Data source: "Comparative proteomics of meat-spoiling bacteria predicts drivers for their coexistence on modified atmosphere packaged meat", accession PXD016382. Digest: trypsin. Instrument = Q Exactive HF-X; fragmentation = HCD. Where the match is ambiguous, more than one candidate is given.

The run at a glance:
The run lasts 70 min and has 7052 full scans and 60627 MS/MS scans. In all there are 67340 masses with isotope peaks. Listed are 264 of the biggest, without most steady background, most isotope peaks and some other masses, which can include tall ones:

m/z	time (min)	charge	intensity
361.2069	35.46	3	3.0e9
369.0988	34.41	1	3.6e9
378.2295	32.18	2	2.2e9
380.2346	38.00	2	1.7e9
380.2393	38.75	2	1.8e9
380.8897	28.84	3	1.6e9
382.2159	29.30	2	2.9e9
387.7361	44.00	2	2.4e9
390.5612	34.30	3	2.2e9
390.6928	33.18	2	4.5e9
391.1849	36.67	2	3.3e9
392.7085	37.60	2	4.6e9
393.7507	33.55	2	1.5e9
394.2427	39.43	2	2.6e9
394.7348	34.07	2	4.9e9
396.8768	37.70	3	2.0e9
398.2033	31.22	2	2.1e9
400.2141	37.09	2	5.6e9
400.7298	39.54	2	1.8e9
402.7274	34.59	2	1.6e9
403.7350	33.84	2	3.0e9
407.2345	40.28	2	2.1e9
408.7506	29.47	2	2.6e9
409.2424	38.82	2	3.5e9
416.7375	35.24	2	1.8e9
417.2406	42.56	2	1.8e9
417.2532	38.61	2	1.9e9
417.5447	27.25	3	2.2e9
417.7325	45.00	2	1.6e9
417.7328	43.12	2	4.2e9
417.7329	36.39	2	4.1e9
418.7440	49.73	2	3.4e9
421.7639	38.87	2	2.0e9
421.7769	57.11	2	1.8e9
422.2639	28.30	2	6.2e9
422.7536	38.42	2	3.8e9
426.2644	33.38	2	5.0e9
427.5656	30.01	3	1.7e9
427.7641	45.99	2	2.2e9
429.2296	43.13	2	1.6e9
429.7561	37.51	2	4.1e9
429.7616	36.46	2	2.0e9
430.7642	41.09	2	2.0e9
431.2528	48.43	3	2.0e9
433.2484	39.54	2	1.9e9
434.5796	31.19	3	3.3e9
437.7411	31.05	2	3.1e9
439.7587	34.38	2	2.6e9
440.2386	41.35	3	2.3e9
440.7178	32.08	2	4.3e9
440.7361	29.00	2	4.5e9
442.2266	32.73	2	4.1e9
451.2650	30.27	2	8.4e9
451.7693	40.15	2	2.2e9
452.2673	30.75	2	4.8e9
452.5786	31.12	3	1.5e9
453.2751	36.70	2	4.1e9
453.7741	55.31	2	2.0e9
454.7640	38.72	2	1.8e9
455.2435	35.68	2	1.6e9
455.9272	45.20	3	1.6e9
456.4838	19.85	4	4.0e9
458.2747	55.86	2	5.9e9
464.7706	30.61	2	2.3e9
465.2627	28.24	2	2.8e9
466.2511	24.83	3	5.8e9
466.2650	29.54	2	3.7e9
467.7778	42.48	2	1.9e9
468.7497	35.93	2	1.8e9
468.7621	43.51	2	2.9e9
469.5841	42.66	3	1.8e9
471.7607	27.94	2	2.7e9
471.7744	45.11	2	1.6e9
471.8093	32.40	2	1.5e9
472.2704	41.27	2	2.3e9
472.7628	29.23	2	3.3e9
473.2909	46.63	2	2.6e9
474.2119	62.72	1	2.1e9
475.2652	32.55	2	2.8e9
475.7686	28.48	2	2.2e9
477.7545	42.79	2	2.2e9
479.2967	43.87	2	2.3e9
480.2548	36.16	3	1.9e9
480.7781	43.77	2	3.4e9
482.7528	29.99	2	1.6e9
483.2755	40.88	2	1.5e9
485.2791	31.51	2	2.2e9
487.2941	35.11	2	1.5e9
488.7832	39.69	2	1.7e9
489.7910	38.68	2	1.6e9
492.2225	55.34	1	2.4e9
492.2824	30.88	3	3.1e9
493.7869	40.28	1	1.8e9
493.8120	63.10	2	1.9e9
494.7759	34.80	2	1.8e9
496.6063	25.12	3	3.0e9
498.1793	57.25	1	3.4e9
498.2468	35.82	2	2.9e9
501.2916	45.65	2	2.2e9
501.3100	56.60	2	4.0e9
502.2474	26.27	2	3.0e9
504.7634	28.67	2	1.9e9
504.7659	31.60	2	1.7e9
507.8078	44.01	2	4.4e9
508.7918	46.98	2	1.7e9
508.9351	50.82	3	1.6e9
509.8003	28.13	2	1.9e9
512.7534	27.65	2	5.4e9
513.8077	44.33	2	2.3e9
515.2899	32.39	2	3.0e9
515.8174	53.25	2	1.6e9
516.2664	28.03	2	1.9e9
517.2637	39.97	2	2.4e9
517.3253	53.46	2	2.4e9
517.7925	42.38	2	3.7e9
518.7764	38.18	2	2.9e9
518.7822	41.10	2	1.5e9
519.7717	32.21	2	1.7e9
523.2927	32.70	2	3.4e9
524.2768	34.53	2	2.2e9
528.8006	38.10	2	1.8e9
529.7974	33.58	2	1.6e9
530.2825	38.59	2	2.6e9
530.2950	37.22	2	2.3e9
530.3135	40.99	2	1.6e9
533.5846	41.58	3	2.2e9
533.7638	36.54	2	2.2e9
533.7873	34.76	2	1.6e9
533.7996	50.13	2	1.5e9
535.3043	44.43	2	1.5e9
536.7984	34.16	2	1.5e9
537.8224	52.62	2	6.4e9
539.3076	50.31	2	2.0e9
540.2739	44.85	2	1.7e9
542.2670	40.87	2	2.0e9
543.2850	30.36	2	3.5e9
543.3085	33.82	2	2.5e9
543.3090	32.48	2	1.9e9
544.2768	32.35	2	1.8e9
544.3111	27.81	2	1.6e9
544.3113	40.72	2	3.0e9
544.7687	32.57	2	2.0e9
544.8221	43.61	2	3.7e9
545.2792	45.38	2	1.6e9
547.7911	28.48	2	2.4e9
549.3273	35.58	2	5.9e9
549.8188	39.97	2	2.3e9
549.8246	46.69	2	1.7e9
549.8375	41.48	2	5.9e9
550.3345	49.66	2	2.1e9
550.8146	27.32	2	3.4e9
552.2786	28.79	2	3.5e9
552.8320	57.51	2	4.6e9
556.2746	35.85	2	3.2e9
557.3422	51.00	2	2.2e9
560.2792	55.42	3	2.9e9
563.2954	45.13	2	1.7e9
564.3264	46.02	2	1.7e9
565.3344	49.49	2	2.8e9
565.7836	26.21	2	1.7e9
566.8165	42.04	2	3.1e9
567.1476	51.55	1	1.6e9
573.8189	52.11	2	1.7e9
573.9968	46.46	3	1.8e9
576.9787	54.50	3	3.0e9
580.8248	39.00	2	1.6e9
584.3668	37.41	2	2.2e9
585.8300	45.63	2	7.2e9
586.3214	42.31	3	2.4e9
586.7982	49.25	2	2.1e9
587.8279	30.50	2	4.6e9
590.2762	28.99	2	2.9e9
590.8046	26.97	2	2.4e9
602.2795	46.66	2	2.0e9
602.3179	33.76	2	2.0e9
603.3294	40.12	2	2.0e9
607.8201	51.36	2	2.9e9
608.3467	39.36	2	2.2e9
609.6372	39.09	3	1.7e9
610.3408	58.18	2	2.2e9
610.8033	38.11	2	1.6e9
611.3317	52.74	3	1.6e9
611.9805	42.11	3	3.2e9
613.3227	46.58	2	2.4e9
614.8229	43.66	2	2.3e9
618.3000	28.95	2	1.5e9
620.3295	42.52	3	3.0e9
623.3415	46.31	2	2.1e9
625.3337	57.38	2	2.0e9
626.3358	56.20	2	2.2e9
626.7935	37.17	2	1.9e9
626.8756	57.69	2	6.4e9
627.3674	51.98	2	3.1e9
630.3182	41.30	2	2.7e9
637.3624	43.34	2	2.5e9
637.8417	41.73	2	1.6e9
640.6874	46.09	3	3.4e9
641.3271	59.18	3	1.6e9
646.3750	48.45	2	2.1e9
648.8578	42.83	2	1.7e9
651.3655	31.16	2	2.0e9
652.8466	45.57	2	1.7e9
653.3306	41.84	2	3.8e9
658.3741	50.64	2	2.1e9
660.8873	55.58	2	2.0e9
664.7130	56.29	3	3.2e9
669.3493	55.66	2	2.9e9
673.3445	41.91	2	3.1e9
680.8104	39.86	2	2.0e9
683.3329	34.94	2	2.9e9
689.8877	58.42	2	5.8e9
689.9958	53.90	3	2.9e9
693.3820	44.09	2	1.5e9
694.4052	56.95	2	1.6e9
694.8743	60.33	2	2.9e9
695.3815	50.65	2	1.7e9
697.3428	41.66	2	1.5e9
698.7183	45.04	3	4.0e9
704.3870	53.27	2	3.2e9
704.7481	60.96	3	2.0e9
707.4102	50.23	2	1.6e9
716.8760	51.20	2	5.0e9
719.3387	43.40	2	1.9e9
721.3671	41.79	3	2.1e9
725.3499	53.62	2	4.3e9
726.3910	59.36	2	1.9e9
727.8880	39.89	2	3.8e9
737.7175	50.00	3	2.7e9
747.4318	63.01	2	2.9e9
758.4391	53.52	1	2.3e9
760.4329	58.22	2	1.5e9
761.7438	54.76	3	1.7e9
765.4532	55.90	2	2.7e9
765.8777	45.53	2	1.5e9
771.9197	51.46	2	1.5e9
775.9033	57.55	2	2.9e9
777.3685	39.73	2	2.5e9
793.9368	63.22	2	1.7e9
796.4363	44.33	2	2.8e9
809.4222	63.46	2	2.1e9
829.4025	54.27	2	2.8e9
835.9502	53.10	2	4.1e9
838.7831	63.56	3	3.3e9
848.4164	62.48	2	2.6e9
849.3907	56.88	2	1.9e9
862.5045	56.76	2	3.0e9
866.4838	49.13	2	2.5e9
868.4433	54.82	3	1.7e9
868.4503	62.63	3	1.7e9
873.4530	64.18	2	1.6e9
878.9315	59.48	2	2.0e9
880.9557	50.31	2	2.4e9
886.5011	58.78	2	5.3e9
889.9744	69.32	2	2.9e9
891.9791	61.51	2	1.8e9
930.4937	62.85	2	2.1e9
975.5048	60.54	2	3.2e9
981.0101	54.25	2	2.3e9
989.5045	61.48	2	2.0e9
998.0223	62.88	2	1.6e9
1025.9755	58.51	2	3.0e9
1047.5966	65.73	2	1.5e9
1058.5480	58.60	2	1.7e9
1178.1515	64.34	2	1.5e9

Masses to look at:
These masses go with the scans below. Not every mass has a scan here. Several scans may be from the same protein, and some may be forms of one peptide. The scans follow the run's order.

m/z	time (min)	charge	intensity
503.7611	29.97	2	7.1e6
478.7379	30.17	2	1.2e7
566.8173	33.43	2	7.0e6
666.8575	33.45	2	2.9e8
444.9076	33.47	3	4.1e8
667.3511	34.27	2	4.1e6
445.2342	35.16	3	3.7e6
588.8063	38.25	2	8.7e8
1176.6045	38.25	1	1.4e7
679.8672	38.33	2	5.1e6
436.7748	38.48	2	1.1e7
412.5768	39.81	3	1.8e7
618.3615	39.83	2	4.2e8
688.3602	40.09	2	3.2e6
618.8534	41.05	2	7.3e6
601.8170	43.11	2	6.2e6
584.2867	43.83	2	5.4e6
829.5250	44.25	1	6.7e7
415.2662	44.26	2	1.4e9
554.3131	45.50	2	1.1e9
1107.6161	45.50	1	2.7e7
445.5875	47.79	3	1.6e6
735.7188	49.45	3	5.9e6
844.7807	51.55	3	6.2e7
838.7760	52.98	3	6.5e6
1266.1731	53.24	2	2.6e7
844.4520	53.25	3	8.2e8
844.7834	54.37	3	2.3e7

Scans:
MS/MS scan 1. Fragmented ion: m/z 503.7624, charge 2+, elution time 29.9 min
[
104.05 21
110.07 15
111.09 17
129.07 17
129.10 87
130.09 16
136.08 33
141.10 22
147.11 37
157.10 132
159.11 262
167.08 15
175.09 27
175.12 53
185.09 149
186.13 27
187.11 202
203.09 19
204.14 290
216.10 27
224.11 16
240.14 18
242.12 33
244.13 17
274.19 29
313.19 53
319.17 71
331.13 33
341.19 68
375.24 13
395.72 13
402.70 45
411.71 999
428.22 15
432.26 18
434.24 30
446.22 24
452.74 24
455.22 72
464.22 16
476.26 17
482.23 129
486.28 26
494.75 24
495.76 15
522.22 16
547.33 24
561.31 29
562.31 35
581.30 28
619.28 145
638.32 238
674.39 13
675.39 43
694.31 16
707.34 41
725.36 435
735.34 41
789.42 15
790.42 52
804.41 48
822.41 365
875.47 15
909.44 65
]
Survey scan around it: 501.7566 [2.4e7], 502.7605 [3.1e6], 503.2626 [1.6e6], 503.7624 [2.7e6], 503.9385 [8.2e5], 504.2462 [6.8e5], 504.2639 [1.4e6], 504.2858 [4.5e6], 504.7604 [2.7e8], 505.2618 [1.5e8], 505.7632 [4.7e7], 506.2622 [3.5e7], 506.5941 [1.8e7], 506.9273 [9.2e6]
Peaks accounted for: {"175.12": "y1", "434.24": "y4", "547.33": "y5", "675.39": "y6", "875.47": "y8", "203.09": "b2", "175.09": "a2", "494.75": "precursor-H2O++", "104.05": "Imm-M"}
Putative peptide: MAEQITSAR (60%)
Source protein: Large ribosomal subunit protein uL22 (rplV, A0AB35G097), if the peptide is right

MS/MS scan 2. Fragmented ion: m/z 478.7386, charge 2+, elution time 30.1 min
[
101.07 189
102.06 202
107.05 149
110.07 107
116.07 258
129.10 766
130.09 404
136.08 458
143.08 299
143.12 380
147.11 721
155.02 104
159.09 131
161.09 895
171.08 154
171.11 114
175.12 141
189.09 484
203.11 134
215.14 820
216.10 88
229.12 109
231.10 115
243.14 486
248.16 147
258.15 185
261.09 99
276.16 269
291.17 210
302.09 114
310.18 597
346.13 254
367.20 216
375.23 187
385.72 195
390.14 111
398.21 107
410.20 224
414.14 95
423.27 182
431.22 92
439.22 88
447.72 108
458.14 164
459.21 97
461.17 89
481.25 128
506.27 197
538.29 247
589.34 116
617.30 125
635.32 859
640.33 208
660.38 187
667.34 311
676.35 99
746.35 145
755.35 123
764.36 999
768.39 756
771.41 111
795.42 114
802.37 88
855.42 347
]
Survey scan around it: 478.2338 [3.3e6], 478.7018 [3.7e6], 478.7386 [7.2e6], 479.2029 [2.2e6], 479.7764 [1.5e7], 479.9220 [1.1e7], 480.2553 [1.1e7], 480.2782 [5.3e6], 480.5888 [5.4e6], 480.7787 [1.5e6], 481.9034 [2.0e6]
Peaks accounted for: {"147.11": "y1", "310.18": "y2", "423.27": "y3", "538.29": "y4", "667.34": "y5", "768.39": "y6", "855.42": "y7", "189.09": "b2", "129.10": "y1-H2O", "130.09": "y1-NH3", "171.08": "b2-H2O", "161.09": "a2", "346.13": "int TED", "459.21": "int TEDI", "102.06": "Imm-E", "136.08": "Imm-Y"}
Putative peptide: TSTEDIYK (99%)
Source protein: Large ribosomal subunit protein uL22 (rplV, A0AB35G097)

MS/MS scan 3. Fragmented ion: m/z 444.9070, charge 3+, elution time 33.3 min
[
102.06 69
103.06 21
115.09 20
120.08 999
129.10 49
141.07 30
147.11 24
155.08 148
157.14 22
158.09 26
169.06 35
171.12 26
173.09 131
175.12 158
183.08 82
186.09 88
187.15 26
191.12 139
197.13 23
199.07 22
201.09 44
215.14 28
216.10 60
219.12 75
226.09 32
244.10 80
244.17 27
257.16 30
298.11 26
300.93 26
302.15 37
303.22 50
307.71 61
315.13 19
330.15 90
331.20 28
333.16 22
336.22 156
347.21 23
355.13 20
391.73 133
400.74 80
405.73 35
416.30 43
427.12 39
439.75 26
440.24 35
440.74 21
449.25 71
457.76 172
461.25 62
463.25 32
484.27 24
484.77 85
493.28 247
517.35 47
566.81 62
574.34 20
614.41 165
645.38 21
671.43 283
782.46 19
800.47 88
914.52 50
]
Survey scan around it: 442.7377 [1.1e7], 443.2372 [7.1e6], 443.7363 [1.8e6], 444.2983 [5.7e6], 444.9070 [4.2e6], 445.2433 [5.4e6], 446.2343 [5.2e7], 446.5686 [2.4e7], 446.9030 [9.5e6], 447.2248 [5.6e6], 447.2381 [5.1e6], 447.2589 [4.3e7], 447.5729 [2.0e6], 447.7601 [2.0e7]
Peaks accounted for: {"175.12": "y1", "303.22": "y2", "416.30": "y3", "517.35": "y4", "614.41": "y5", "307.71": "y5++", "671.43": "y6", "336.22": "y6++", "800.47": "y7", "400.74": "y7++", "914.52": "y8", "457.76": "y8++", "493.28": "y9++", "566.81": "y10++", "201.09": "b2", "158.09": "y1-NH3", "782.46": "y7-H2O", "391.73": "y7-H2O++", "449.25": "y8-NH3++", "484.27": "y9-H2O++", "484.77": "y9-NH3++", "183.08": "b2-H2O", "330.15": "b3-H2O", "102.06": "a1", "173.09": "a2", "155.08": "int GP", "186.09": "int AN", "187.15": "int TL-CO", "191.12": "int AF-CO", "197.13": "int TL-H2O", "215.14": "int TL", "216.10": "int NE-CO", "219.12": "int AF", "226.09": "int NE-H2O", "244.10": "int NE", "315.13": "int ANE", "120.08": "Imm-F"}
Putative peptide: EAFANEGPTLKR (99%)
Source protein: Large ribosomal subunit protein uL22 (rplV, A0AB35G097)

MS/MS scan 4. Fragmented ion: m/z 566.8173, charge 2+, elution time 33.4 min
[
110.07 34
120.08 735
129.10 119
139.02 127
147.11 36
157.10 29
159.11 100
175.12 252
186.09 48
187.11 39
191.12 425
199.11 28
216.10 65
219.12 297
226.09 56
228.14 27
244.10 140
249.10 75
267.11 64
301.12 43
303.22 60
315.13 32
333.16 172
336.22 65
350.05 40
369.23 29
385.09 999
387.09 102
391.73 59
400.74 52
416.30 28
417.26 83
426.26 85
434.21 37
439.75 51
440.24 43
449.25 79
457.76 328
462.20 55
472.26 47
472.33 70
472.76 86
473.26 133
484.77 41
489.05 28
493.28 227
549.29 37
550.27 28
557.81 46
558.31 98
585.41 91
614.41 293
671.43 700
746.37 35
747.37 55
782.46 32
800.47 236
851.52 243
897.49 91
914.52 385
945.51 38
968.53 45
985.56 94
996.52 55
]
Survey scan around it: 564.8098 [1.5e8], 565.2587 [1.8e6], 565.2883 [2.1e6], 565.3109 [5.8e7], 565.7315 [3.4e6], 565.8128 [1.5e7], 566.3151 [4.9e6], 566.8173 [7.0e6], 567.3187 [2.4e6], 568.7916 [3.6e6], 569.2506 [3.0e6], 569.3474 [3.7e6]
Against scan 3, this peptide measures about 200.08 Da lighter. The peaks in common include scan 3's y5, y6, y6++, y7, y7++, y8, y8++ and y9++.
Peaks accounted for: {"175.12": "y1", "303.22": "y2", "416.30": "y3", "614.41": "y5", "671.43": "y6", "336.22": "y6++", "800.47": "y7", "400.74": "y7++", "914.52": "y8", "457.76": "y8++", "985.56": "y9", "493.28": "y9++", "219.12": "b2", "333.16": "b3", "462.20": "b4", "782.46": "y7-H2O", "391.73": "y7-H2O++", "897.49": "y8-NH3", "449.25": "y8-NH3++", "968.53": "y9-NH3", "484.77": "y9-NH3++", "191.12": "a2", "434.21": "a4", "557.81": "precursor-H2O++", "558.31": "precursor-NH3++", "186.09": "int AN", "199.11": "int PT", "216.10": "int NE-CO", "226.09": "int NE-H2O", "244.10": "int NE", "301.12": "int NEG", "315.13": "int ANE", "120.08": "Imm-F"}
Putative peptide: FANEGPTLKR (99%)
Source protein: Large ribosomal subunit protein uL22 (rplV, A0AB35G097)

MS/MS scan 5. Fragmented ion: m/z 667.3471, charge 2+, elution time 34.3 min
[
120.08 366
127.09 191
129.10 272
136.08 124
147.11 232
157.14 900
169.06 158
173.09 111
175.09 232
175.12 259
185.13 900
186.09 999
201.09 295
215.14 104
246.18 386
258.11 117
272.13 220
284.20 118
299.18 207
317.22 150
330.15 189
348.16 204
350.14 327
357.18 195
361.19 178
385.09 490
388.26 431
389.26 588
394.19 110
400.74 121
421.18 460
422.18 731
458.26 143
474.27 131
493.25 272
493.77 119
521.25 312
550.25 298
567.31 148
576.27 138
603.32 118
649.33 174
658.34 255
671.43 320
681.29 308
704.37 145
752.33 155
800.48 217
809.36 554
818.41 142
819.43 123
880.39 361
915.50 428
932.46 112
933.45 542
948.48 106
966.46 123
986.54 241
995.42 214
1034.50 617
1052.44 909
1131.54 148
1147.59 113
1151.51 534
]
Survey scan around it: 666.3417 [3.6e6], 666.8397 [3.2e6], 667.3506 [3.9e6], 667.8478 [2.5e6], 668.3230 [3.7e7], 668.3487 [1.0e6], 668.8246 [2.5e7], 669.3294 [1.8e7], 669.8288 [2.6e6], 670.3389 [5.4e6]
Against scan 3, this peptide measures about 0.98 Da heavier. Shared peaks include that scan's b2, y1, y6, y7 and y7++. Moved by the same mass, divided by the ion's charge: scan 3's y8 to 915.50, y8++ to 458.26, y9++ to 493.77.
Peaks accounted for: {"175.12": "y1", "671.43": "y6", "800.48": "y7", "400.74": "y7++", "915.50": "y8", "458.26": "y8++", "986.54": "y9", "493.77": "y9++", "201.09": "b2", "348.16": "b3", "330.15": "b3-H2O", "173.09": "a2", "658.34": "precursor-H2O++", "120.08": "Imm-F"}
Putative peptide: EAFAN[Deamidated]EGPTLKR (99%)
Source protein: Large ribosomal subunit protein uL22 (rplV, A0AB35G097)

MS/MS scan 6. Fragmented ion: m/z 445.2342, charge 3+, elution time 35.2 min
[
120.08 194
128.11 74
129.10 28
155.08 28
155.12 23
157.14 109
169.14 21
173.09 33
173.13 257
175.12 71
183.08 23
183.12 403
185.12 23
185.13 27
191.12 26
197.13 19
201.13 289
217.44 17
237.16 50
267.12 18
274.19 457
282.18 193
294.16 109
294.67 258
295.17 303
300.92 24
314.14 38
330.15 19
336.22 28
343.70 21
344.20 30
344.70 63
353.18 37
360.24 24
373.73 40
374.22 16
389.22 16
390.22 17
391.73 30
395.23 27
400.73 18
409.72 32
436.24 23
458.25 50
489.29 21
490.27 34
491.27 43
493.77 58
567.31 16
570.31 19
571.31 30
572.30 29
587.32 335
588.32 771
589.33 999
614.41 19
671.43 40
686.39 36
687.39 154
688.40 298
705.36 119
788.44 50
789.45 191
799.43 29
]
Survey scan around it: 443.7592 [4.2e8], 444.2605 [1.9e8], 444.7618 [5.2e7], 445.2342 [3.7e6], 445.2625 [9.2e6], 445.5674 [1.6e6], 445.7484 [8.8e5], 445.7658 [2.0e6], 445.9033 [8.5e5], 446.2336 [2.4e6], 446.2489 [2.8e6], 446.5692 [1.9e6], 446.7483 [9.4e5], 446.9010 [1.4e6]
Same neutral mass as scan 5, at another charge. The peaks in common include that scan's y1, y6, y7++, y8++ and y9++.
Peaks accounted for: {"175.12": "y1", "614.41": "y5", "671.43": "y6", "336.22": "y6++", "400.73": "y7++", "458.25": "y8++", "493.77": "y9++", "567.31": "y10++", "391.73": "y7-H2O++", "183.08": "b2-H2O", "330.15": "b3-H2O", "173.09": "a2", "120.08": "Imm-F"}
Putative peptide: EAFAN[Deamidated]EGPTLKR (90%)
Source protein: Large ribosomal subunit protein uL22 (rplV, A0AB35G097)

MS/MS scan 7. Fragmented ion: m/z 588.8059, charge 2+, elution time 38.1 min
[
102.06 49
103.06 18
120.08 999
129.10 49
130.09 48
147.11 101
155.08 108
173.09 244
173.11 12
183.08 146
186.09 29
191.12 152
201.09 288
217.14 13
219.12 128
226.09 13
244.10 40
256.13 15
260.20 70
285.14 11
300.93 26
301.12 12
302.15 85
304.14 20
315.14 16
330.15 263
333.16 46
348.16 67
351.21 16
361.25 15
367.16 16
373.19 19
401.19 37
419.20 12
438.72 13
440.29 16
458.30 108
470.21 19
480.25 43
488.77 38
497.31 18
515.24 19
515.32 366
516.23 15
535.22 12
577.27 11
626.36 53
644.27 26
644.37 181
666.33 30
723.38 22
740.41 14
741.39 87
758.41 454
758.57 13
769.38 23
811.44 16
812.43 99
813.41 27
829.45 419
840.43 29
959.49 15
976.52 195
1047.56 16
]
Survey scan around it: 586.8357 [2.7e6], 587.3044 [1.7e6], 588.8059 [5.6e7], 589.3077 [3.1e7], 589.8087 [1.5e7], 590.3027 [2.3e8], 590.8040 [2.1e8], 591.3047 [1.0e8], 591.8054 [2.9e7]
Against scan 3, this peptide measures about 156.10 Da lighter. The peaks in common include scan 3's b2. Moved by the same mass: that scan's y2 to 147.11 (y1 here), y3 to 260.20 (y2 here), y4 to 361.25 (y3 here), y5 to 458.30 (y4 here), y6 to 515.32 (y5 here).
Peaks accounted for: {"147.11": "y1", "260.20": "y2", "361.25": "y3", "458.30": "y4", "515.32": "y5", "644.37": "y6", "758.41": "y7", "829.45": "y8", "976.52": "y9", "488.77": "y9++", "1047.56": "y10", "201.09": "b2", "348.16": "b3", "419.20": "b4", "129.10": "y1-H2O", "130.09": "y1-NH3", "440.29": "y4-H2O", "497.31": "y5-H2O", "626.36": "y6-H2O", "740.41": "y7-H2O", "741.39": "y7-NH3", "811.44": "y8-H2O", "812.43": "y8-NH3", "959.49": "y9-NH3", "480.25": "y9-NH3++", "183.08": "b2-H2O", "330.15": "b3-H2O", "401.19": "b4-H2O", "644.27": "b6-H2O", "102.06": "a1", "173.09": "a2", "155.08": "int GP", "186.09": "int AN", "191.12": "int AF-CO", "219.12": "int AF", "226.09": "int NE-H2O", "244.10": "int NE", "256.13": "int GPT", "301.12": "int NEG", "315.14": "int ANE", "333.16": "int FAN", "120.08": "Imm-F"}
Putative peptide: EAFANEGPTLK (99%)
Source protein: Large ribosomal subunit protein uL22 (rplV, A0AB35G097)

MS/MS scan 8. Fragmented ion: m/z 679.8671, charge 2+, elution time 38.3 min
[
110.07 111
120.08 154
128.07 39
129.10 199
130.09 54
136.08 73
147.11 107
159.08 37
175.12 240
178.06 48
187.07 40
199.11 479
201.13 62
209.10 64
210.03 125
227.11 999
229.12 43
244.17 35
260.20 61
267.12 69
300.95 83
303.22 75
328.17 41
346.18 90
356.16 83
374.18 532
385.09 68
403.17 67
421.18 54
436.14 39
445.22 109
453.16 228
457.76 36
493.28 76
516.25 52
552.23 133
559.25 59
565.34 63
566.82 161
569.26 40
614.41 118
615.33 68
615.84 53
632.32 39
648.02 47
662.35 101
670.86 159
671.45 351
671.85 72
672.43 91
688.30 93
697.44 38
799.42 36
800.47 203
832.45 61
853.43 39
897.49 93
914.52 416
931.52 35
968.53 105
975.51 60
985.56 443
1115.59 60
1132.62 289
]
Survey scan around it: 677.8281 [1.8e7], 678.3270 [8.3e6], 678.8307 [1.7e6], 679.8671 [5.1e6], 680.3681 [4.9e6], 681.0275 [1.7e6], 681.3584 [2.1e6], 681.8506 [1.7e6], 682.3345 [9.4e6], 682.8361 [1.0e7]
Compared with scan 3, this peptide measures about 26.02 Da heavier. Recurring here: scan 3's y1, y2, y5, y7, y8, y8++, y9++ and y10++. Shifted by that mass: scan 3's b2 to 227.11.
Peaks accounted for: {"175.12": "y1", "303.22": "y2", "614.41": "y5", "800.47": "y7", "914.52": "y8", "457.76": "y8++", "985.56": "y9", "493.28": "y9++", "1132.62": "y10", "566.82": "y10++", "227.11": "b2", "374.18": "b3", "445.22": "b4", "559.25": "b5", "688.30": "b6", "897.49": "y8-NH3", "968.53": "y9-NH3", "1115.59": "y10-NH3", "209.10": "b2-H2O", "356.16": "b3-H2O", "128.07": "a1", "199.11": "a2", "346.18": "a3", "670.86": "precursor-H2O++", "159.08": "int EG-CO", "187.07": "int EG", "120.08": "Imm-F"}
Putative peptide: [Delta:H(2)C(2)]-EAFANEGPTLKR (85%)
Source protein: Large ribosomal subunit protein uL22 (rplV, A0AB35G097)

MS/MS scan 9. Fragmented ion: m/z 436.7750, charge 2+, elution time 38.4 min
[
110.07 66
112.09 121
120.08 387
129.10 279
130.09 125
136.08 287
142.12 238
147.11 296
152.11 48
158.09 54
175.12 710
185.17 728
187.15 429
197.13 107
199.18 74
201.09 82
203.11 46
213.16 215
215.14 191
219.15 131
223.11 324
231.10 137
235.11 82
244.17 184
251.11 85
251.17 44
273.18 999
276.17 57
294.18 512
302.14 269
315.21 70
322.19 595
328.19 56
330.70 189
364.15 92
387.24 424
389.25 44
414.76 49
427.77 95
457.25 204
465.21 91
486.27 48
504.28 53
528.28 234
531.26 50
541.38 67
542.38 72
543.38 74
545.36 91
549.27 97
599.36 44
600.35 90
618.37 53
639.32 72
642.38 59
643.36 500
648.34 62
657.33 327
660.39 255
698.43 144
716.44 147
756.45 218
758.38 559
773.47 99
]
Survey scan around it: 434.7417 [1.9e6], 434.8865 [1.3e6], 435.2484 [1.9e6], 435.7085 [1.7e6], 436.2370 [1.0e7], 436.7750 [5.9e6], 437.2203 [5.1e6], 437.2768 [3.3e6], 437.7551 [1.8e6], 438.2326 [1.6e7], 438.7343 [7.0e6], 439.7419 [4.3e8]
Peaks accounted for: {"175.12": "y1", "545.36": "y4", "273.18": "y4++", "660.39": "y5", "330.70": "y5++", "773.47": "y6", "387.24": "y6++", "213.16": "b2", "328.19": "b3", "698.43": "b6", "158.09": "y1-NH3", "642.38": "y5-H2O", "643.36": "y5-NH3", "756.45": "y6-NH3", "185.17": "a2", "427.77": "precursor-H2O++", "112.09": "Imm-R-NH3"}
Putative peptide: VLDTIRR (80%)
Source protein: Large ribosomal subunit protein uL22 (rplV, A0AB35G097), if the peptide is right

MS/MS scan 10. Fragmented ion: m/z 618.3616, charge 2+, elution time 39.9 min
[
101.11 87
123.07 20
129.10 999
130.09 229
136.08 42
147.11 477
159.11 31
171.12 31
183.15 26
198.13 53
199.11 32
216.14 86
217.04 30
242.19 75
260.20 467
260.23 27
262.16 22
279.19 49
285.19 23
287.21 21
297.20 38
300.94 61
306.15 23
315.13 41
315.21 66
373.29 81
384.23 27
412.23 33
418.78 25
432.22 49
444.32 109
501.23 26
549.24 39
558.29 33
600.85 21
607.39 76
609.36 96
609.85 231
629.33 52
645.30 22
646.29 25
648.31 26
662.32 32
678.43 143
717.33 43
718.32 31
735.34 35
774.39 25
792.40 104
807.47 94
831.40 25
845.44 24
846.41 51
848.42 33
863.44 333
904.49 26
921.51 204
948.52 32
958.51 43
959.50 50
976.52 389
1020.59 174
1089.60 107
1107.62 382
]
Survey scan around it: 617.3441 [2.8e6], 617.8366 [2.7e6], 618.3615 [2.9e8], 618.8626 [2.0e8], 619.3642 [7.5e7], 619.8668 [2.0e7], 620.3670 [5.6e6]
Peaks accounted for: {"147.11": "y1", "260.20": "y2", "373.29": "y3", "444.32": "y4", "607.39": "y5", "678.43": "y6", "807.47": "y7", "921.51": "y8", "1020.59": "y9", "1107.62": "y10", "216.14": "b2", "315.21": "b3", "558.29": "b5", "629.33": "b6", "792.40": "b7", "863.44": "b8", "432.22": "b8++", "976.52": "b9", "1089.60": "b10", "129.10": "y1-H2O", "130.09": "y1-NH3", "242.19": "y2-H2O", "904.49": "y8-NH3", "198.13": "b2-H2O", "199.11": "b2-NH3", "297.20": "b3-H2O", "412.23": "b4-NH3", "774.39": "b7-H2O", "846.41": "b8-NH3", "958.51": "b9-H2O", "959.50": "b9-NH3", "101.11": "a1", "287.21": "a3", "948.52": "a9", "609.36": "precursor-H2O++", "609.85": "precursor-NH3++", "306.15": "int AYA", "315.13": "int NEA", "136.08": "Imm-Y"}
Putative peptide: KSVNEAYAILK (99%)
Source protein: Large ribosomal subunit protein uL22 (rplV, A0AB35G097)

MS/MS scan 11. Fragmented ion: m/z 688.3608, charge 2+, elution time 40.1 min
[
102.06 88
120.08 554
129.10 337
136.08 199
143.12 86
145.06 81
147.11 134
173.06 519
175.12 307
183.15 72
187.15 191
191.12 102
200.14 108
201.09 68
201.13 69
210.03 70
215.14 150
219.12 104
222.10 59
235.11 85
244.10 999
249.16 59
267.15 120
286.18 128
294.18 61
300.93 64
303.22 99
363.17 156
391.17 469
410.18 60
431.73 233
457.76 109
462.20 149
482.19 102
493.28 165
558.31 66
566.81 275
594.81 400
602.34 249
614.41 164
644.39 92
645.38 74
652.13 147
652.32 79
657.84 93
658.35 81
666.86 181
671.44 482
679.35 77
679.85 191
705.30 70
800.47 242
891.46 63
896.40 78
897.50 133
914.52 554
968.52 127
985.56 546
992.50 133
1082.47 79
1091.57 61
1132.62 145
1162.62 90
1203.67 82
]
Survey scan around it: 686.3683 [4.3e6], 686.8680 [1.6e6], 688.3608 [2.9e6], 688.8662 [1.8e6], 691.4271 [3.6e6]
Compared with scan 3, the neutral mass is about 43.01 Da heavier. Shared peaks include that scan's y1, y2, y5, y7, y8, y8++, y9++ and y10++. Moved by the same mass: scan 3's b2 to 244.10.
Peaks accounted for: {"175.12": "y1", "303.22": "y2", "614.41": "y5", "800.47": "y7", "914.52": "y8", "457.76": "y8++", "985.56": "y9", "493.28": "y9++", "1132.62": "y10", "566.81": "y10++", "1203.67": "y11", "602.34": "y11++", "173.06": "b1", "244.10": "b2", "391.17": "b3", "462.20": "b4", "705.30": "b6", "968.52": "y9-NH3", "558.31": "y10-NH3++", "145.06": "a1", "363.17": "a3", "679.35": "precursor-H2O++", "679.85": "precursor-NH3++", "187.15": "int TL-CO", "191.12": "int AF-CO", "215.14": "int TL", "219.12": "int AF", "102.06": "Imm-E", "120.08": "Imm-F"}
Putative peptide: [Carbamyl]-EAFANEGPTLKR (90%)
Source protein: Large ribosomal subunit protein uL22 (rplV, A0AB35G097)

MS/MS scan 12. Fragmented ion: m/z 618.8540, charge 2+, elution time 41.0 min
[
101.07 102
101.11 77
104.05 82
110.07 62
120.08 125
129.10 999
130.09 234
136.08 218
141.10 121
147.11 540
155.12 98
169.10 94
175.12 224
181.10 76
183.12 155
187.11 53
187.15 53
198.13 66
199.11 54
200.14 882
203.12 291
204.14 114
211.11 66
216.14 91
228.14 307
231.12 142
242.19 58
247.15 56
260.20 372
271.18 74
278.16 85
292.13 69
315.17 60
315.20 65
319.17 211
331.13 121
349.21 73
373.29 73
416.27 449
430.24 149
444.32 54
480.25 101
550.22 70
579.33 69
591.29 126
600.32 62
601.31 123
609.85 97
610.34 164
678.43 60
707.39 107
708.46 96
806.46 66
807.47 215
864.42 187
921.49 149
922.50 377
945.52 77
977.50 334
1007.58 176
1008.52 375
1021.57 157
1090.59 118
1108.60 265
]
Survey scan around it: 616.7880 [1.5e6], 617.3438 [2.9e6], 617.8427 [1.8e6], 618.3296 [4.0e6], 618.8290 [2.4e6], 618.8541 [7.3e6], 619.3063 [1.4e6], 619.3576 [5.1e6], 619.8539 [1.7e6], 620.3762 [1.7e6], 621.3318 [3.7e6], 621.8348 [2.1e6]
Relative to scan 10, this peptide measures about 0.98 Da heavier. Shared peaks include scan 10's b2, b3, y1, y2, y3, y4, y6 and y7. Shifted by that mass: scan 10's b8 to 864.42, b9 to 977.50, b10 to 1090.59, y8 to 922.50, y9 to 1021.57.
Peaks accounted for: {"147.11": "y1", "260.20": "y2", "373.29": "y3", "444.32": "y4", "678.43": "y6", "807.47": "y7", "922.50": "y8", "1021.57": "y9", "1108.60": "y10", "216.14": "b2", "315.20": "b3", "430.24": "b4", "864.42": "b8", "977.50": "b9", "1090.59": "b10", "129.10": "y1-H2O", "130.09": "y1-NH3", "242.19": "y2-H2O", "198.13": "b2-H2O", "199.11": "b2-NH3", "480.25": "b9-H2O++", "101.11": "a1", "609.85": "precursor-H2O++", "610.34": "precursor-NH3++", "136.08": "Imm-Y"}
Putative peptide: KSVN[Deamidated]EAYAILK (99%)
Source protein: Large ribosomal subunit protein uL22 (rplV, A0AB35G097)

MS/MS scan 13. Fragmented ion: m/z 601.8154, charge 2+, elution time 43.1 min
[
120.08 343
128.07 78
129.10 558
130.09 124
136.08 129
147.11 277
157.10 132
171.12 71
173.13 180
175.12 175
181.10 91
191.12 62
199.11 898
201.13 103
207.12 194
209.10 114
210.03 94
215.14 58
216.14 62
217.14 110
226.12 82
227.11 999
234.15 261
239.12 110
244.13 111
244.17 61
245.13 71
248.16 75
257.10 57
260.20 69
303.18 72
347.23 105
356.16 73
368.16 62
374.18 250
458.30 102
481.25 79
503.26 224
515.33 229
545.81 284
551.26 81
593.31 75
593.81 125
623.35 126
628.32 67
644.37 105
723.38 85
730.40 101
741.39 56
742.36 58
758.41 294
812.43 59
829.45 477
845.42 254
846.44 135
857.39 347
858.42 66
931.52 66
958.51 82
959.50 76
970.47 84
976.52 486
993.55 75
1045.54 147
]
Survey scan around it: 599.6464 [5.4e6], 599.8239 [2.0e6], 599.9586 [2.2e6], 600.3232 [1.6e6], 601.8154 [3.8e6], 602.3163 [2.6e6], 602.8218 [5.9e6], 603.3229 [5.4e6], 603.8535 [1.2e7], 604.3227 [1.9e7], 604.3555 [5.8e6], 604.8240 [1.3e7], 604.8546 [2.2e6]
Relative to scan 7, the neutral mass is about 26.02 Da heavier. Recurring here: that scan's y1, y2, y4, y5, y6, y7, y8 and y9. Shifted by that mass: scan 7's b2 to 227.11, b3 to 374.18.
Peaks accounted for: {"147.11": "y1", "260.20": "y2", "458.30": "y4", "515.33": "y5", "644.37": "y6", "758.41": "y7", "829.45": "y8", "976.52": "y9", "227.11": "b2", "374.18": "b3", "129.10": "y1-H2O", "130.09": "y1-NH3", "741.39": "y7-NH3", "812.43": "y8-NH3", "958.51": "y9-H2O", "959.50": "y9-NH3", "209.10": "b2-H2O", "356.16": "b3-H2O", "128.07": "a1", "199.11": "a2", "215.14": "int TL", "120.08": "Imm-F"}
Putative peptide: [Delta:H(2)C(2)]-EAFANEGPTLK (85%)
Source protein: Large ribosomal subunit protein uL22 (rplV, A0AB35G097)

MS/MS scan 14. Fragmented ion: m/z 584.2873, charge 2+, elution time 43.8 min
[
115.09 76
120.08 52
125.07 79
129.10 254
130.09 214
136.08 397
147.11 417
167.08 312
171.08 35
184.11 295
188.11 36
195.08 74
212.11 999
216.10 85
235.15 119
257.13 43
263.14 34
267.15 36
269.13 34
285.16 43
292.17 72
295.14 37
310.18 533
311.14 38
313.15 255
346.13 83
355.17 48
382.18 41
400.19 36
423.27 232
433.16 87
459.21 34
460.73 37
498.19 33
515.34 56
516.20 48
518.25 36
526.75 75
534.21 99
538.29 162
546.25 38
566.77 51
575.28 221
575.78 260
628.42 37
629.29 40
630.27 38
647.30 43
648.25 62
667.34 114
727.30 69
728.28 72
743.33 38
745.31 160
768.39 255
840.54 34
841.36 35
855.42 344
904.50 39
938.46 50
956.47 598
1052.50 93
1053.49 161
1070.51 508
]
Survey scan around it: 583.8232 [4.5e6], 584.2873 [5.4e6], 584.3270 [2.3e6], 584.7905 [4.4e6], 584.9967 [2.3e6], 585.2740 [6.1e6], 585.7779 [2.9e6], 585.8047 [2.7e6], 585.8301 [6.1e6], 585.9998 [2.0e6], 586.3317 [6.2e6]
Relative to scan 2, this peptide measures about 211.10 Da heavier. Recurring here: that scan's y1, y2, y3, y4, y5, y6 and y7. Moved by the same mass: that scan's b2 to 400.19 (b4 here).
Peaks accounted for: {"147.11": "y1", "310.18": "y2", "423.27": "y3", "538.29": "y4", "667.34": "y5", "768.39": "y6", "855.42": "y7", "956.47": "y8", "1070.51": "y9", "212.11": "b2", "313.15": "b3", "400.19": "b4", "745.31": "b7", "129.10": "y1-H2O", "130.09": "y1-NH3", "292.17": "y2-H2O", "938.46": "y8-H2O", "1052.50": "y9-H2O", "1053.49": "y9-NH3", "526.75": "y9-H2O++", "195.08": "b2-NH3", "295.14": "b3-H2O", "382.18": "b4-H2O", "727.30": "b7-H2O", "728.28": "b7-NH3", "184.11": "a2", "285.16": "a3", "575.28": "precursor-H2O++", "575.78": "precursor-NH3++", "188.11": "int NT-CO", "216.10": "int NT", "346.13": "int TED", "433.16": "int STED", "459.21": "int TEDI", "136.08": "Imm-Y"}
Putative peptide: PNTSTEDIYK (99%)
Source protein: Large ribosomal subunit protein uL22 (rplV, A0AB35G097)

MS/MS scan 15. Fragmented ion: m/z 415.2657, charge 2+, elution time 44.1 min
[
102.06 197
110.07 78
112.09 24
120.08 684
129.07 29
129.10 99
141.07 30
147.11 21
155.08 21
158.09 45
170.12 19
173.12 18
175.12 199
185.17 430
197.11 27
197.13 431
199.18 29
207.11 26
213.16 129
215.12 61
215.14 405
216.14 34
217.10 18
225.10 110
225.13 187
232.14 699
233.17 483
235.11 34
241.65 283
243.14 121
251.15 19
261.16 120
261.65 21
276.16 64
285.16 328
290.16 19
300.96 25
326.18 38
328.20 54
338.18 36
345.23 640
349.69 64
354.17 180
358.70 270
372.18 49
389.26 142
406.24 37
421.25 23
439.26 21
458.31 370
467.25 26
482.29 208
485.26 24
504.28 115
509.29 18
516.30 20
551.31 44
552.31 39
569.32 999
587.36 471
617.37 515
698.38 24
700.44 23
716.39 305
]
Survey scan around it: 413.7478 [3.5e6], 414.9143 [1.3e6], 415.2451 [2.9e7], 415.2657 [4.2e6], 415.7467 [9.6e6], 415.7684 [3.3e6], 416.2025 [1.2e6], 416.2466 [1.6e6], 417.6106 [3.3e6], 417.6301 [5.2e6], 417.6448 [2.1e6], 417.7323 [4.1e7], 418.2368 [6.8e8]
Peaks accounted for: {"175.12": "y1", "389.26": "y3", "504.28": "y4", "617.37": "y5", "213.16": "b2", "158.09": "y1-NH3", "185.17": "a2", "112.09": "Imm-R-NH3"}
Putative peptide: LVLDTIR (90%)
Source protein: Large ribosomal subunit protein uL22 (rplV, A0AB35G097)

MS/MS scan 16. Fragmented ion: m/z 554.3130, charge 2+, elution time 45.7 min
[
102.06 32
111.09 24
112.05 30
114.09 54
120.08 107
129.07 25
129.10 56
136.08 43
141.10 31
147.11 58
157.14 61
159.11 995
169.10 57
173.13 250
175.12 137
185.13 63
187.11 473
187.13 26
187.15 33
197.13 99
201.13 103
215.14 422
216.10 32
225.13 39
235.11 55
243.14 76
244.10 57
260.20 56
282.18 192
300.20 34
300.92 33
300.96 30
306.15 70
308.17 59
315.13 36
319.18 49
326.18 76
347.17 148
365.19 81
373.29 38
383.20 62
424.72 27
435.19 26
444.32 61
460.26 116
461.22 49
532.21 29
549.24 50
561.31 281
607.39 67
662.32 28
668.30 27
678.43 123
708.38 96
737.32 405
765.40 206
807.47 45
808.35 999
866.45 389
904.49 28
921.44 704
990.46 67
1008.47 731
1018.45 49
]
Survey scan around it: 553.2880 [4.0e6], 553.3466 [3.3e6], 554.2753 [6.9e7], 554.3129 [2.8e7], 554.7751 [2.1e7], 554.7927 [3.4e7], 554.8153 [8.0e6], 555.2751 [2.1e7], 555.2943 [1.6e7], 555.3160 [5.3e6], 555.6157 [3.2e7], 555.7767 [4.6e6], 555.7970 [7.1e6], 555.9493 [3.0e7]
Relative to scan 10, this peptide measures about 128.10 Da lighter. Recurring here: scan 10's y1, y2, y3, y4, y5, y6 and y7. Moved by the same mass: that scan's b3 to 187.11 (b2 here).
Peaks accounted for: {"147.11": "y1", "260.20": "y2", "373.29": "y3", "444.32": "y4", "607.39": "y5", "678.43": "y6", "807.47": "y7", "187.11": "b2", "129.10": "y1-H2O", "904.49": "y8-NH3", "169.10": "b2-H2O", "159.11": "a2", "306.15": "int AYA", "315.13": "int NEA", "435.19": "int EAYA", "102.06": "Imm-E", "136.08": "Imm-Y"}
Putative peptide: SVNEAYAILK (99%)
Source protein: Large ribosomal subunit protein uL22 (rplV, A0AB35G097)

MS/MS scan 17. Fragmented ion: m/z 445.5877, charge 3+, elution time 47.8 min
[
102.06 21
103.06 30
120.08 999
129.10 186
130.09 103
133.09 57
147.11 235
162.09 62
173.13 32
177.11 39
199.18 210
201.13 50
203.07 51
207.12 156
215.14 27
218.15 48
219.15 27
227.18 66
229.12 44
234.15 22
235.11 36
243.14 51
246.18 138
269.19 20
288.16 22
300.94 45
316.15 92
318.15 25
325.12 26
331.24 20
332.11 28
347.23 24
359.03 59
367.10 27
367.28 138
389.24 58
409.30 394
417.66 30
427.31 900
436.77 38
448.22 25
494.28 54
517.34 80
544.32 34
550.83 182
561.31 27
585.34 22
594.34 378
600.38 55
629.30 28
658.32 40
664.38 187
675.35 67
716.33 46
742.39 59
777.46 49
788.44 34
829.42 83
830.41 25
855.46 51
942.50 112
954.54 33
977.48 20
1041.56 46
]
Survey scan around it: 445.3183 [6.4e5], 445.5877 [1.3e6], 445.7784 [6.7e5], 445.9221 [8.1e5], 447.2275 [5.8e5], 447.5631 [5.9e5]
Peaks accounted for: {"147.11": "y1", "246.18": "y2", "436.77": "y7++", "494.28": "y8++", "550.83": "y9++", "594.34": "y10++", "235.11": "b2", "129.10": "y1-H2O", "130.09": "y1-NH3", "585.34": "y10-H2O++", "207.12": "a2", "316.15": "int SLD", "102.06": "Imm-E", "120.08": "Imm-F"}
Putative peptide: FSLDREDLIVK (99%)
Source protein: Large ribosomal subunit protein uL22 (rplV, A0AB35G097)

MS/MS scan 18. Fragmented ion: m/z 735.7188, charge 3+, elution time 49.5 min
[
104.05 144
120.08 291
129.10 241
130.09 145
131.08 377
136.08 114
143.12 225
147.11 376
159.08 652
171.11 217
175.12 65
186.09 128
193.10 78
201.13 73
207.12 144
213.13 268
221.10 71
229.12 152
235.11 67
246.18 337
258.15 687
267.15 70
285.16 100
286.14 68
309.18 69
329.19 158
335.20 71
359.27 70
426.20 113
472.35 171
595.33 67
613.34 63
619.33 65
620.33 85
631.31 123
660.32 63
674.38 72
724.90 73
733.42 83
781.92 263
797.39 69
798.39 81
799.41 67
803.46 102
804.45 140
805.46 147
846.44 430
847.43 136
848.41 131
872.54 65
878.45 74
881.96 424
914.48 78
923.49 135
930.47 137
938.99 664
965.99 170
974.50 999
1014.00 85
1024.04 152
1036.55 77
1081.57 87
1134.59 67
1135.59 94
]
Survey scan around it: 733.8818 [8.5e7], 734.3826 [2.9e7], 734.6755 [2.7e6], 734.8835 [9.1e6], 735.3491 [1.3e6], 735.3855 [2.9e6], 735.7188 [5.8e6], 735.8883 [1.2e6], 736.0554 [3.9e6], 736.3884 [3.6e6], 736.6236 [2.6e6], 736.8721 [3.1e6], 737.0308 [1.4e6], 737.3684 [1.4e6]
Peaks accounted for: {"147.11": "y1", "246.18": "y2", "359.27": "y3", "472.35": "y4", "724.90": "y12++", "781.92": "y13++", "846.44": "y14++", "881.96": "y15++", "938.99": "y16++", "974.50": "y17++", "1024.04": "y18++", "159.08": "b2", "258.15": "b3", "329.19": "b4", "129.10": "y1-H2O", "130.09": "y1-NH3", "930.47": "y16-NH3++", "965.99": "y17-NH3++", "426.20": "b5-NH3", "131.08": "a2", "143.12": "int AV-CO", "171.11": "int AV", "186.09": "int AN", "201.13": "int SL", "207.12": "int FS-CO", "229.12": "int LD", "235.11": "int FS", "285.16": "int VAN", "120.08": "Imm-F"}
Putative peptide: SAVANAENNFSLDREDLIVK (99%)
Source protein: Large ribosomal subunit protein uL22 (rplV, A0AB35G097)

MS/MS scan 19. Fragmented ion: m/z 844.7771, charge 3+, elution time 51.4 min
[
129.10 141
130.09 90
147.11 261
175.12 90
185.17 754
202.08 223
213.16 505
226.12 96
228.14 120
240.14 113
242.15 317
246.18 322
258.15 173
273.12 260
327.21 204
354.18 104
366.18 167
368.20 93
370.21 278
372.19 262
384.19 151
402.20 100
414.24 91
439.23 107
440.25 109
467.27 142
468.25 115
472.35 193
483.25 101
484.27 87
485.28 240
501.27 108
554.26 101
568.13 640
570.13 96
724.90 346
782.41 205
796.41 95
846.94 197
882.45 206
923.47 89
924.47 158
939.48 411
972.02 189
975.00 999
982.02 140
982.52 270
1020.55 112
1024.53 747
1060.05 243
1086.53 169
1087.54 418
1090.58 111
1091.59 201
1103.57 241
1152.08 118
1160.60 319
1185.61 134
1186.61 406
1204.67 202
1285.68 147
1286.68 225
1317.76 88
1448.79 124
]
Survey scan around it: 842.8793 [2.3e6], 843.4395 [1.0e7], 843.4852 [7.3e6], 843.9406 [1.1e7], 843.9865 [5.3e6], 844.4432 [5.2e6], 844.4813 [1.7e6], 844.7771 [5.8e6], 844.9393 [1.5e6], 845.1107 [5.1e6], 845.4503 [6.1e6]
Relative to scan 18, the neutral mass is about 327.17 Da heavier. The peaks in common include scan 18's y1, y2, y4 and y12++.
Peaks accounted for: {"147.11": "y1", "246.18": "y2", "472.35": "y4", "1448.79": "y12", "724.90": "y12++", "782.41": "y13++", "846.94": "y14++", "882.45": "y15++", "939.48": "y16++", "975.00": "y17++", "1024.53": "y18++", "1060.05": "y19++", "1103.57": "y20++", "1160.60": "y21++", "213.16": "b2", "327.21": "b3", "414.24": "b4", "485.28": "b5", "1087.54": "b20++", "129.10": "y1-H2O", "130.09": "y1-NH3", "1152.08": "y21-NH3++", "467.27": "b5-H2O", "468.25": "b5-NH3", "185.17": "a2", "202.08": "int NS", "228.14": "int LN", "240.14": "int SAV-H2O", "242.15": "int AVA", "258.15": "int SAV", "273.12": "int NSA", "372.19": "int NSAV"}
Putative peptide: VLNSAVANAEN[Deamidated]NFSLDREDLIVK (98%)
Source protein: Large ribosomal subunit protein uL22 (rplV, A0AB35G097)

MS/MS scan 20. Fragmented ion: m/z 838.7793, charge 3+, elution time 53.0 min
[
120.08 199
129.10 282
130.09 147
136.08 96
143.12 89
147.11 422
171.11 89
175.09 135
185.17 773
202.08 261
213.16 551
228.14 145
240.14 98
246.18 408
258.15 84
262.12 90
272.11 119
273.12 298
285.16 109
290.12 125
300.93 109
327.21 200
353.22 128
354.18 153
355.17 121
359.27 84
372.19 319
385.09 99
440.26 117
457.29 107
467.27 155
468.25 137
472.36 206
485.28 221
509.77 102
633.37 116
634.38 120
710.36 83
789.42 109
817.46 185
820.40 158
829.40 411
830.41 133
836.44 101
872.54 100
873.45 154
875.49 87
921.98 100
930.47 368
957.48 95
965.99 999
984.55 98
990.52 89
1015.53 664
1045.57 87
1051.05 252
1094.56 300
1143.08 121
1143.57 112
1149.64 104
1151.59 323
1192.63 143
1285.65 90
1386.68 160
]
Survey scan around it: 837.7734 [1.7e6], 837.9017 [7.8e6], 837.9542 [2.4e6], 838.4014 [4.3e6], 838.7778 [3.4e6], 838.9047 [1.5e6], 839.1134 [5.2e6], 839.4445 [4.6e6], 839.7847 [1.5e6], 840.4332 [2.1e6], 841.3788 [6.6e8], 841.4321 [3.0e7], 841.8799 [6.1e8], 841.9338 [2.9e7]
Peaks accounted for: {"147.11": "y1", "246.18": "y2", "359.27": "y3", "472.36": "y4", "872.54": "y7", "873.45": "y15++", "930.47": "y16++", "965.99": "y17++", "1015.53": "y18++", "1051.05": "y19++", "1094.56": "y20++", "1151.59": "y21++", "213.16": "b2", "327.21": "b3", "485.28": "b5", "129.10": "y1-H2O", "130.09": "y1-NH3", "957.48": "y17-NH3++", "467.27": "b5-H2O", "468.25": "b5-NH3", "185.17": "a2", "143.12": "int AV-CO", "171.11": "int AV", "202.08": "int NS", "228.14": "int LN", "240.14": "int SAV-H2O", "258.15": "int SAV", "262.12": "int NF", "273.12": "int NSA", "285.16": "int VAN", "372.19": "int NSAV", "120.08": "Imm-F"}
Putative peptide: VLNSAVANAEN[Ammonia-loss]NFSLDREDLIVK (35%) / VLNSAVANAENN[Ammonia-loss]FSLDREDLIVK (35%)
Source protein: Large ribosomal subunit protein uL22 (rplV, A0AB35G097), if the peptide is right

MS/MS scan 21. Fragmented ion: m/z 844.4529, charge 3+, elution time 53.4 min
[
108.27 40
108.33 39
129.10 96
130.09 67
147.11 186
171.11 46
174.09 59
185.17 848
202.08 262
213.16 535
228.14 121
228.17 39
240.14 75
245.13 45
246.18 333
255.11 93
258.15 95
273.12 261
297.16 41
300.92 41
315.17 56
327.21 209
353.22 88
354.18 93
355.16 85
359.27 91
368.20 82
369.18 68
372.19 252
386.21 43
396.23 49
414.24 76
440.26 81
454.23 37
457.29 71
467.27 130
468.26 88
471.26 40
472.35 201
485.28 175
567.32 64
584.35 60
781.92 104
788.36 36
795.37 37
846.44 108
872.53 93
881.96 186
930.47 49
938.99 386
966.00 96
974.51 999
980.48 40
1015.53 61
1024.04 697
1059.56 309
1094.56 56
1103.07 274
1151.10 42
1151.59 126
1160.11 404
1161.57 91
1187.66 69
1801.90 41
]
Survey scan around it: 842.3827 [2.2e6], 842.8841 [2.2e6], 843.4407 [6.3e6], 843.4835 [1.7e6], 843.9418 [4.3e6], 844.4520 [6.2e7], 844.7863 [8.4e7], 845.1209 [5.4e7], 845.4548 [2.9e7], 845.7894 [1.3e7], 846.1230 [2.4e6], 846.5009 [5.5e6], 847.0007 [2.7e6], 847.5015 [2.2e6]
Compared with scan 19, the neutral mass is about 0.97 Da lighter. The peaks in common include scan 19's b2, b3, b4, b5, y1, y2 and y4. Shifted by that mass, divided by the ion's charge: that scan's y13++ to 781.92, y14++ to 846.44, y15++ to 881.96, y16++ to 938.99, y17++ to 974.51.
Peaks accounted for: {"147.11": "y1", "246.18": "y2", "359.27": "y3", "472.35": "y4", "872.53": "y7", "781.92": "y13++", "846.44": "y14++", "881.96": "y15++", "938.99": "y16++", "974.51": "y17++", "1024.04": "y18++", "1059.56": "y19++", "1103.07": "y20++", "1160.11": "y21++", "213.16": "b2", "327.21": "b3", "414.24": "b4", "485.28": "b5", "584.35": "b6", "129.10": "y1-H2O", "130.09": "y1-NH3", "228.17": "y2-H2O", "930.47": "y16-NH3++", "966.00": "y17-NH3++", "1015.53": "y18-NH3++", "1094.56": "y20-NH3++", "1151.59": "y21-NH3++", "396.23": "b4-H2O", "467.27": "b5-H2O", "468.26": "b5-NH3", "567.32": "b6-NH3", "185.17": "a2", "457.29": "a5", "171.11": "int AV", "174.09": "int NS-CO", "202.08": "int NS", "228.14": "int LN", "240.14": "int SAV-H2O", "255.11": "int NSA-H2O", "258.15": "int SAV", "273.12": "int NSA", "297.16": "int LNS-H2O", "315.17": "int LNS", "372.19": "int NSAV", "386.21": "int LNSA"}
Putative peptide: VLNSAVANAENNFSLDREDLIVK (99%)
Source protein: Large ribosomal subunit protein uL22 (rplV, A0AB35G097)

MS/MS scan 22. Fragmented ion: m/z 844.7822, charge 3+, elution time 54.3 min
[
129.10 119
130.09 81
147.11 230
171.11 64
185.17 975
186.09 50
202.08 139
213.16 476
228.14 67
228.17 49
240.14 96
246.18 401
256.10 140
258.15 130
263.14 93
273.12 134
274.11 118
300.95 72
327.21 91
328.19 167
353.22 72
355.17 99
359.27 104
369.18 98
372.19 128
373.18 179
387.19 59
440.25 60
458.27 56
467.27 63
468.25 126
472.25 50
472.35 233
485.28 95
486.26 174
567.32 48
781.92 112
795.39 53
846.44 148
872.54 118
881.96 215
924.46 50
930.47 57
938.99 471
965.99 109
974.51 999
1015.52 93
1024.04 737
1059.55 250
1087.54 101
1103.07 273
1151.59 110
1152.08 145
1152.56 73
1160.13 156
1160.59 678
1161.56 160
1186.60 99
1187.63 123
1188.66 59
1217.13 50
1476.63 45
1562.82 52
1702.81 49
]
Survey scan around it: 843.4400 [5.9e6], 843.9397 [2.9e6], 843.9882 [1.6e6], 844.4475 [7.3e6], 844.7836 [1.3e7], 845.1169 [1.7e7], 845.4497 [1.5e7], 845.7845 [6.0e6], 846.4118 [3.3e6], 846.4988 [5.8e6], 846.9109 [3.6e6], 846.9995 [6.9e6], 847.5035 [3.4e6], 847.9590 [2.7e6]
The same precursor as scan 19, but 3 min later. A modification may sit on another residue here, which would move the fragments between the two sites. Recurring here: scan 19's b2, b20++, y1, y2, y4 and y21++.
Peaks accounted for: {"147.11": "y1", "246.18": "y2", "359.27": "y3", "472.35": "y4", "872.54": "y7", "1562.82": "y13", "781.92": "y13++", "846.44": "y14++", "881.96": "y15++", "938.99": "y16++", "974.51": "y17++", "1024.04": "y18++", "1059.55": "y19++", "1103.07": "y20++", "1160.59": "y21++", "1217.13": "y22++", "213.16": "b2", "328.19": "b3", "486.26": "b5", "1087.54": "b20++", "129.10": "y1-H2O", "130.09": "y1-NH3", "228.17": "y2-H2O", "485.28": "y8-H2O++", "930.47": "y16-NH3++", "965.99": "y17-NH3++", "1015.52": "y18-NH3++", "1151.59": "y21-H2O++", "1152.08": "y21-NH3++", "468.25": "b5-H2O", "567.32": "b6-H2O", "185.17": "a2", "458.27": "a5", "171.11": "int AV", "186.09": "int AN", "240.14": "int SAV-H2O", "256.10": "int N[Deamidated]SA-H2O", "258.15": "int SAV", "274.11": "int N[Deamidated]SA", "373.18": "int N[Deamidated]SAV", "387.19": "int LN[Deamidated]SA"}
Putative peptide: VLN[Deamidated]SAVANAENNFSLDREDLIVK (99%)
Source protein: Large ribosomal subunit protein uL22 (rplV, A0AB35G097)

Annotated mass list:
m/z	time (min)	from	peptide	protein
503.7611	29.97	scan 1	MAEQITSAR (uncertain)	rplV, if the peptide is right
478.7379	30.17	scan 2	TSTEDIYK	rplV
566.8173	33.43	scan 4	FANEGPTLKR	rplV
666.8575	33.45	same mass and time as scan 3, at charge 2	EAFANEGPTLKR	rplV
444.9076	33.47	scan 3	EAFANEGPTLKR	rplV
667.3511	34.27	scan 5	EAFAN[Deamidated]EGPTLKR	rplV
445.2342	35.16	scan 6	EAFAN[Deamidated]EGPTLKR	rplV
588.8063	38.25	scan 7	EAFANEGPTLK	rplV
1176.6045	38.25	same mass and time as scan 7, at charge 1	EAFANEGPTLK	rplV
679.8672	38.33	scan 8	[Delta:H(2)C(2)]-EAFANEGPTLKR	rplV
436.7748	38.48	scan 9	VLDTIRR (uncertain)	rplV, if the peptide is right
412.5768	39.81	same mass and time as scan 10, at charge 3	KSVNEAYAILK	rplV
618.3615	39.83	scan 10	KSVNEAYAILK	rplV
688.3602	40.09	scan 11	[Carbamyl]-EAFANEGPTLKR	rplV
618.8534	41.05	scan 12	KSVN[Deamidated]EAYAILK	rplV
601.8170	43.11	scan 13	[Delta:H(2)C(2)]-EAFANEGPTLK	rplV
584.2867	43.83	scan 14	PNTSTEDIYK	rplV
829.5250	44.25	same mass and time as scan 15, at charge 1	LVLDTIR	rplV
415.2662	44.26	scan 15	LVLDTIR	rplV
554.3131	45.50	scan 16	SVNEAYAILK	rplV
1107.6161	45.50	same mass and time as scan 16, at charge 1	SVNEAYAILK	rplV
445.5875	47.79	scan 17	FSLDREDLIVK	rplV
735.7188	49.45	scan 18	SAVANAENNFSLDREDLIVK	rplV
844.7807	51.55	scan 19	VLNSAVANAEN[Deamidated]NFSLDREDLIVK	rplV
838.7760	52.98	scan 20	VLNSAVANAEN[Ammonia-loss]NFSLDREDLIVK (only a guess)	rplV, if the peptide is right
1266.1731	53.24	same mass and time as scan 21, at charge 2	VLNSAVANAENNFSLDREDLIVK	rplV
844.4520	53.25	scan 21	VLNSAVANAENNFSLDREDLIVK	rplV
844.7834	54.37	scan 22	VLN[Deamidated]SAVANAENNFSLDREDLIVK	rplV

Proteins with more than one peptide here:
- Scans 2, 3, 4, 5, 6, 7, 8, 10, 11, 12, 13, 14, 15, 16, 17, 18, 19, 21 and 22: 11 peptides of Large ribosomal subunit protein uL22 (rplV, A0AB35G097). These scans cover residues 24-30, 32-42 and 45-89 of its 118 residues. Scans 1, 9 and 20 may belong here too.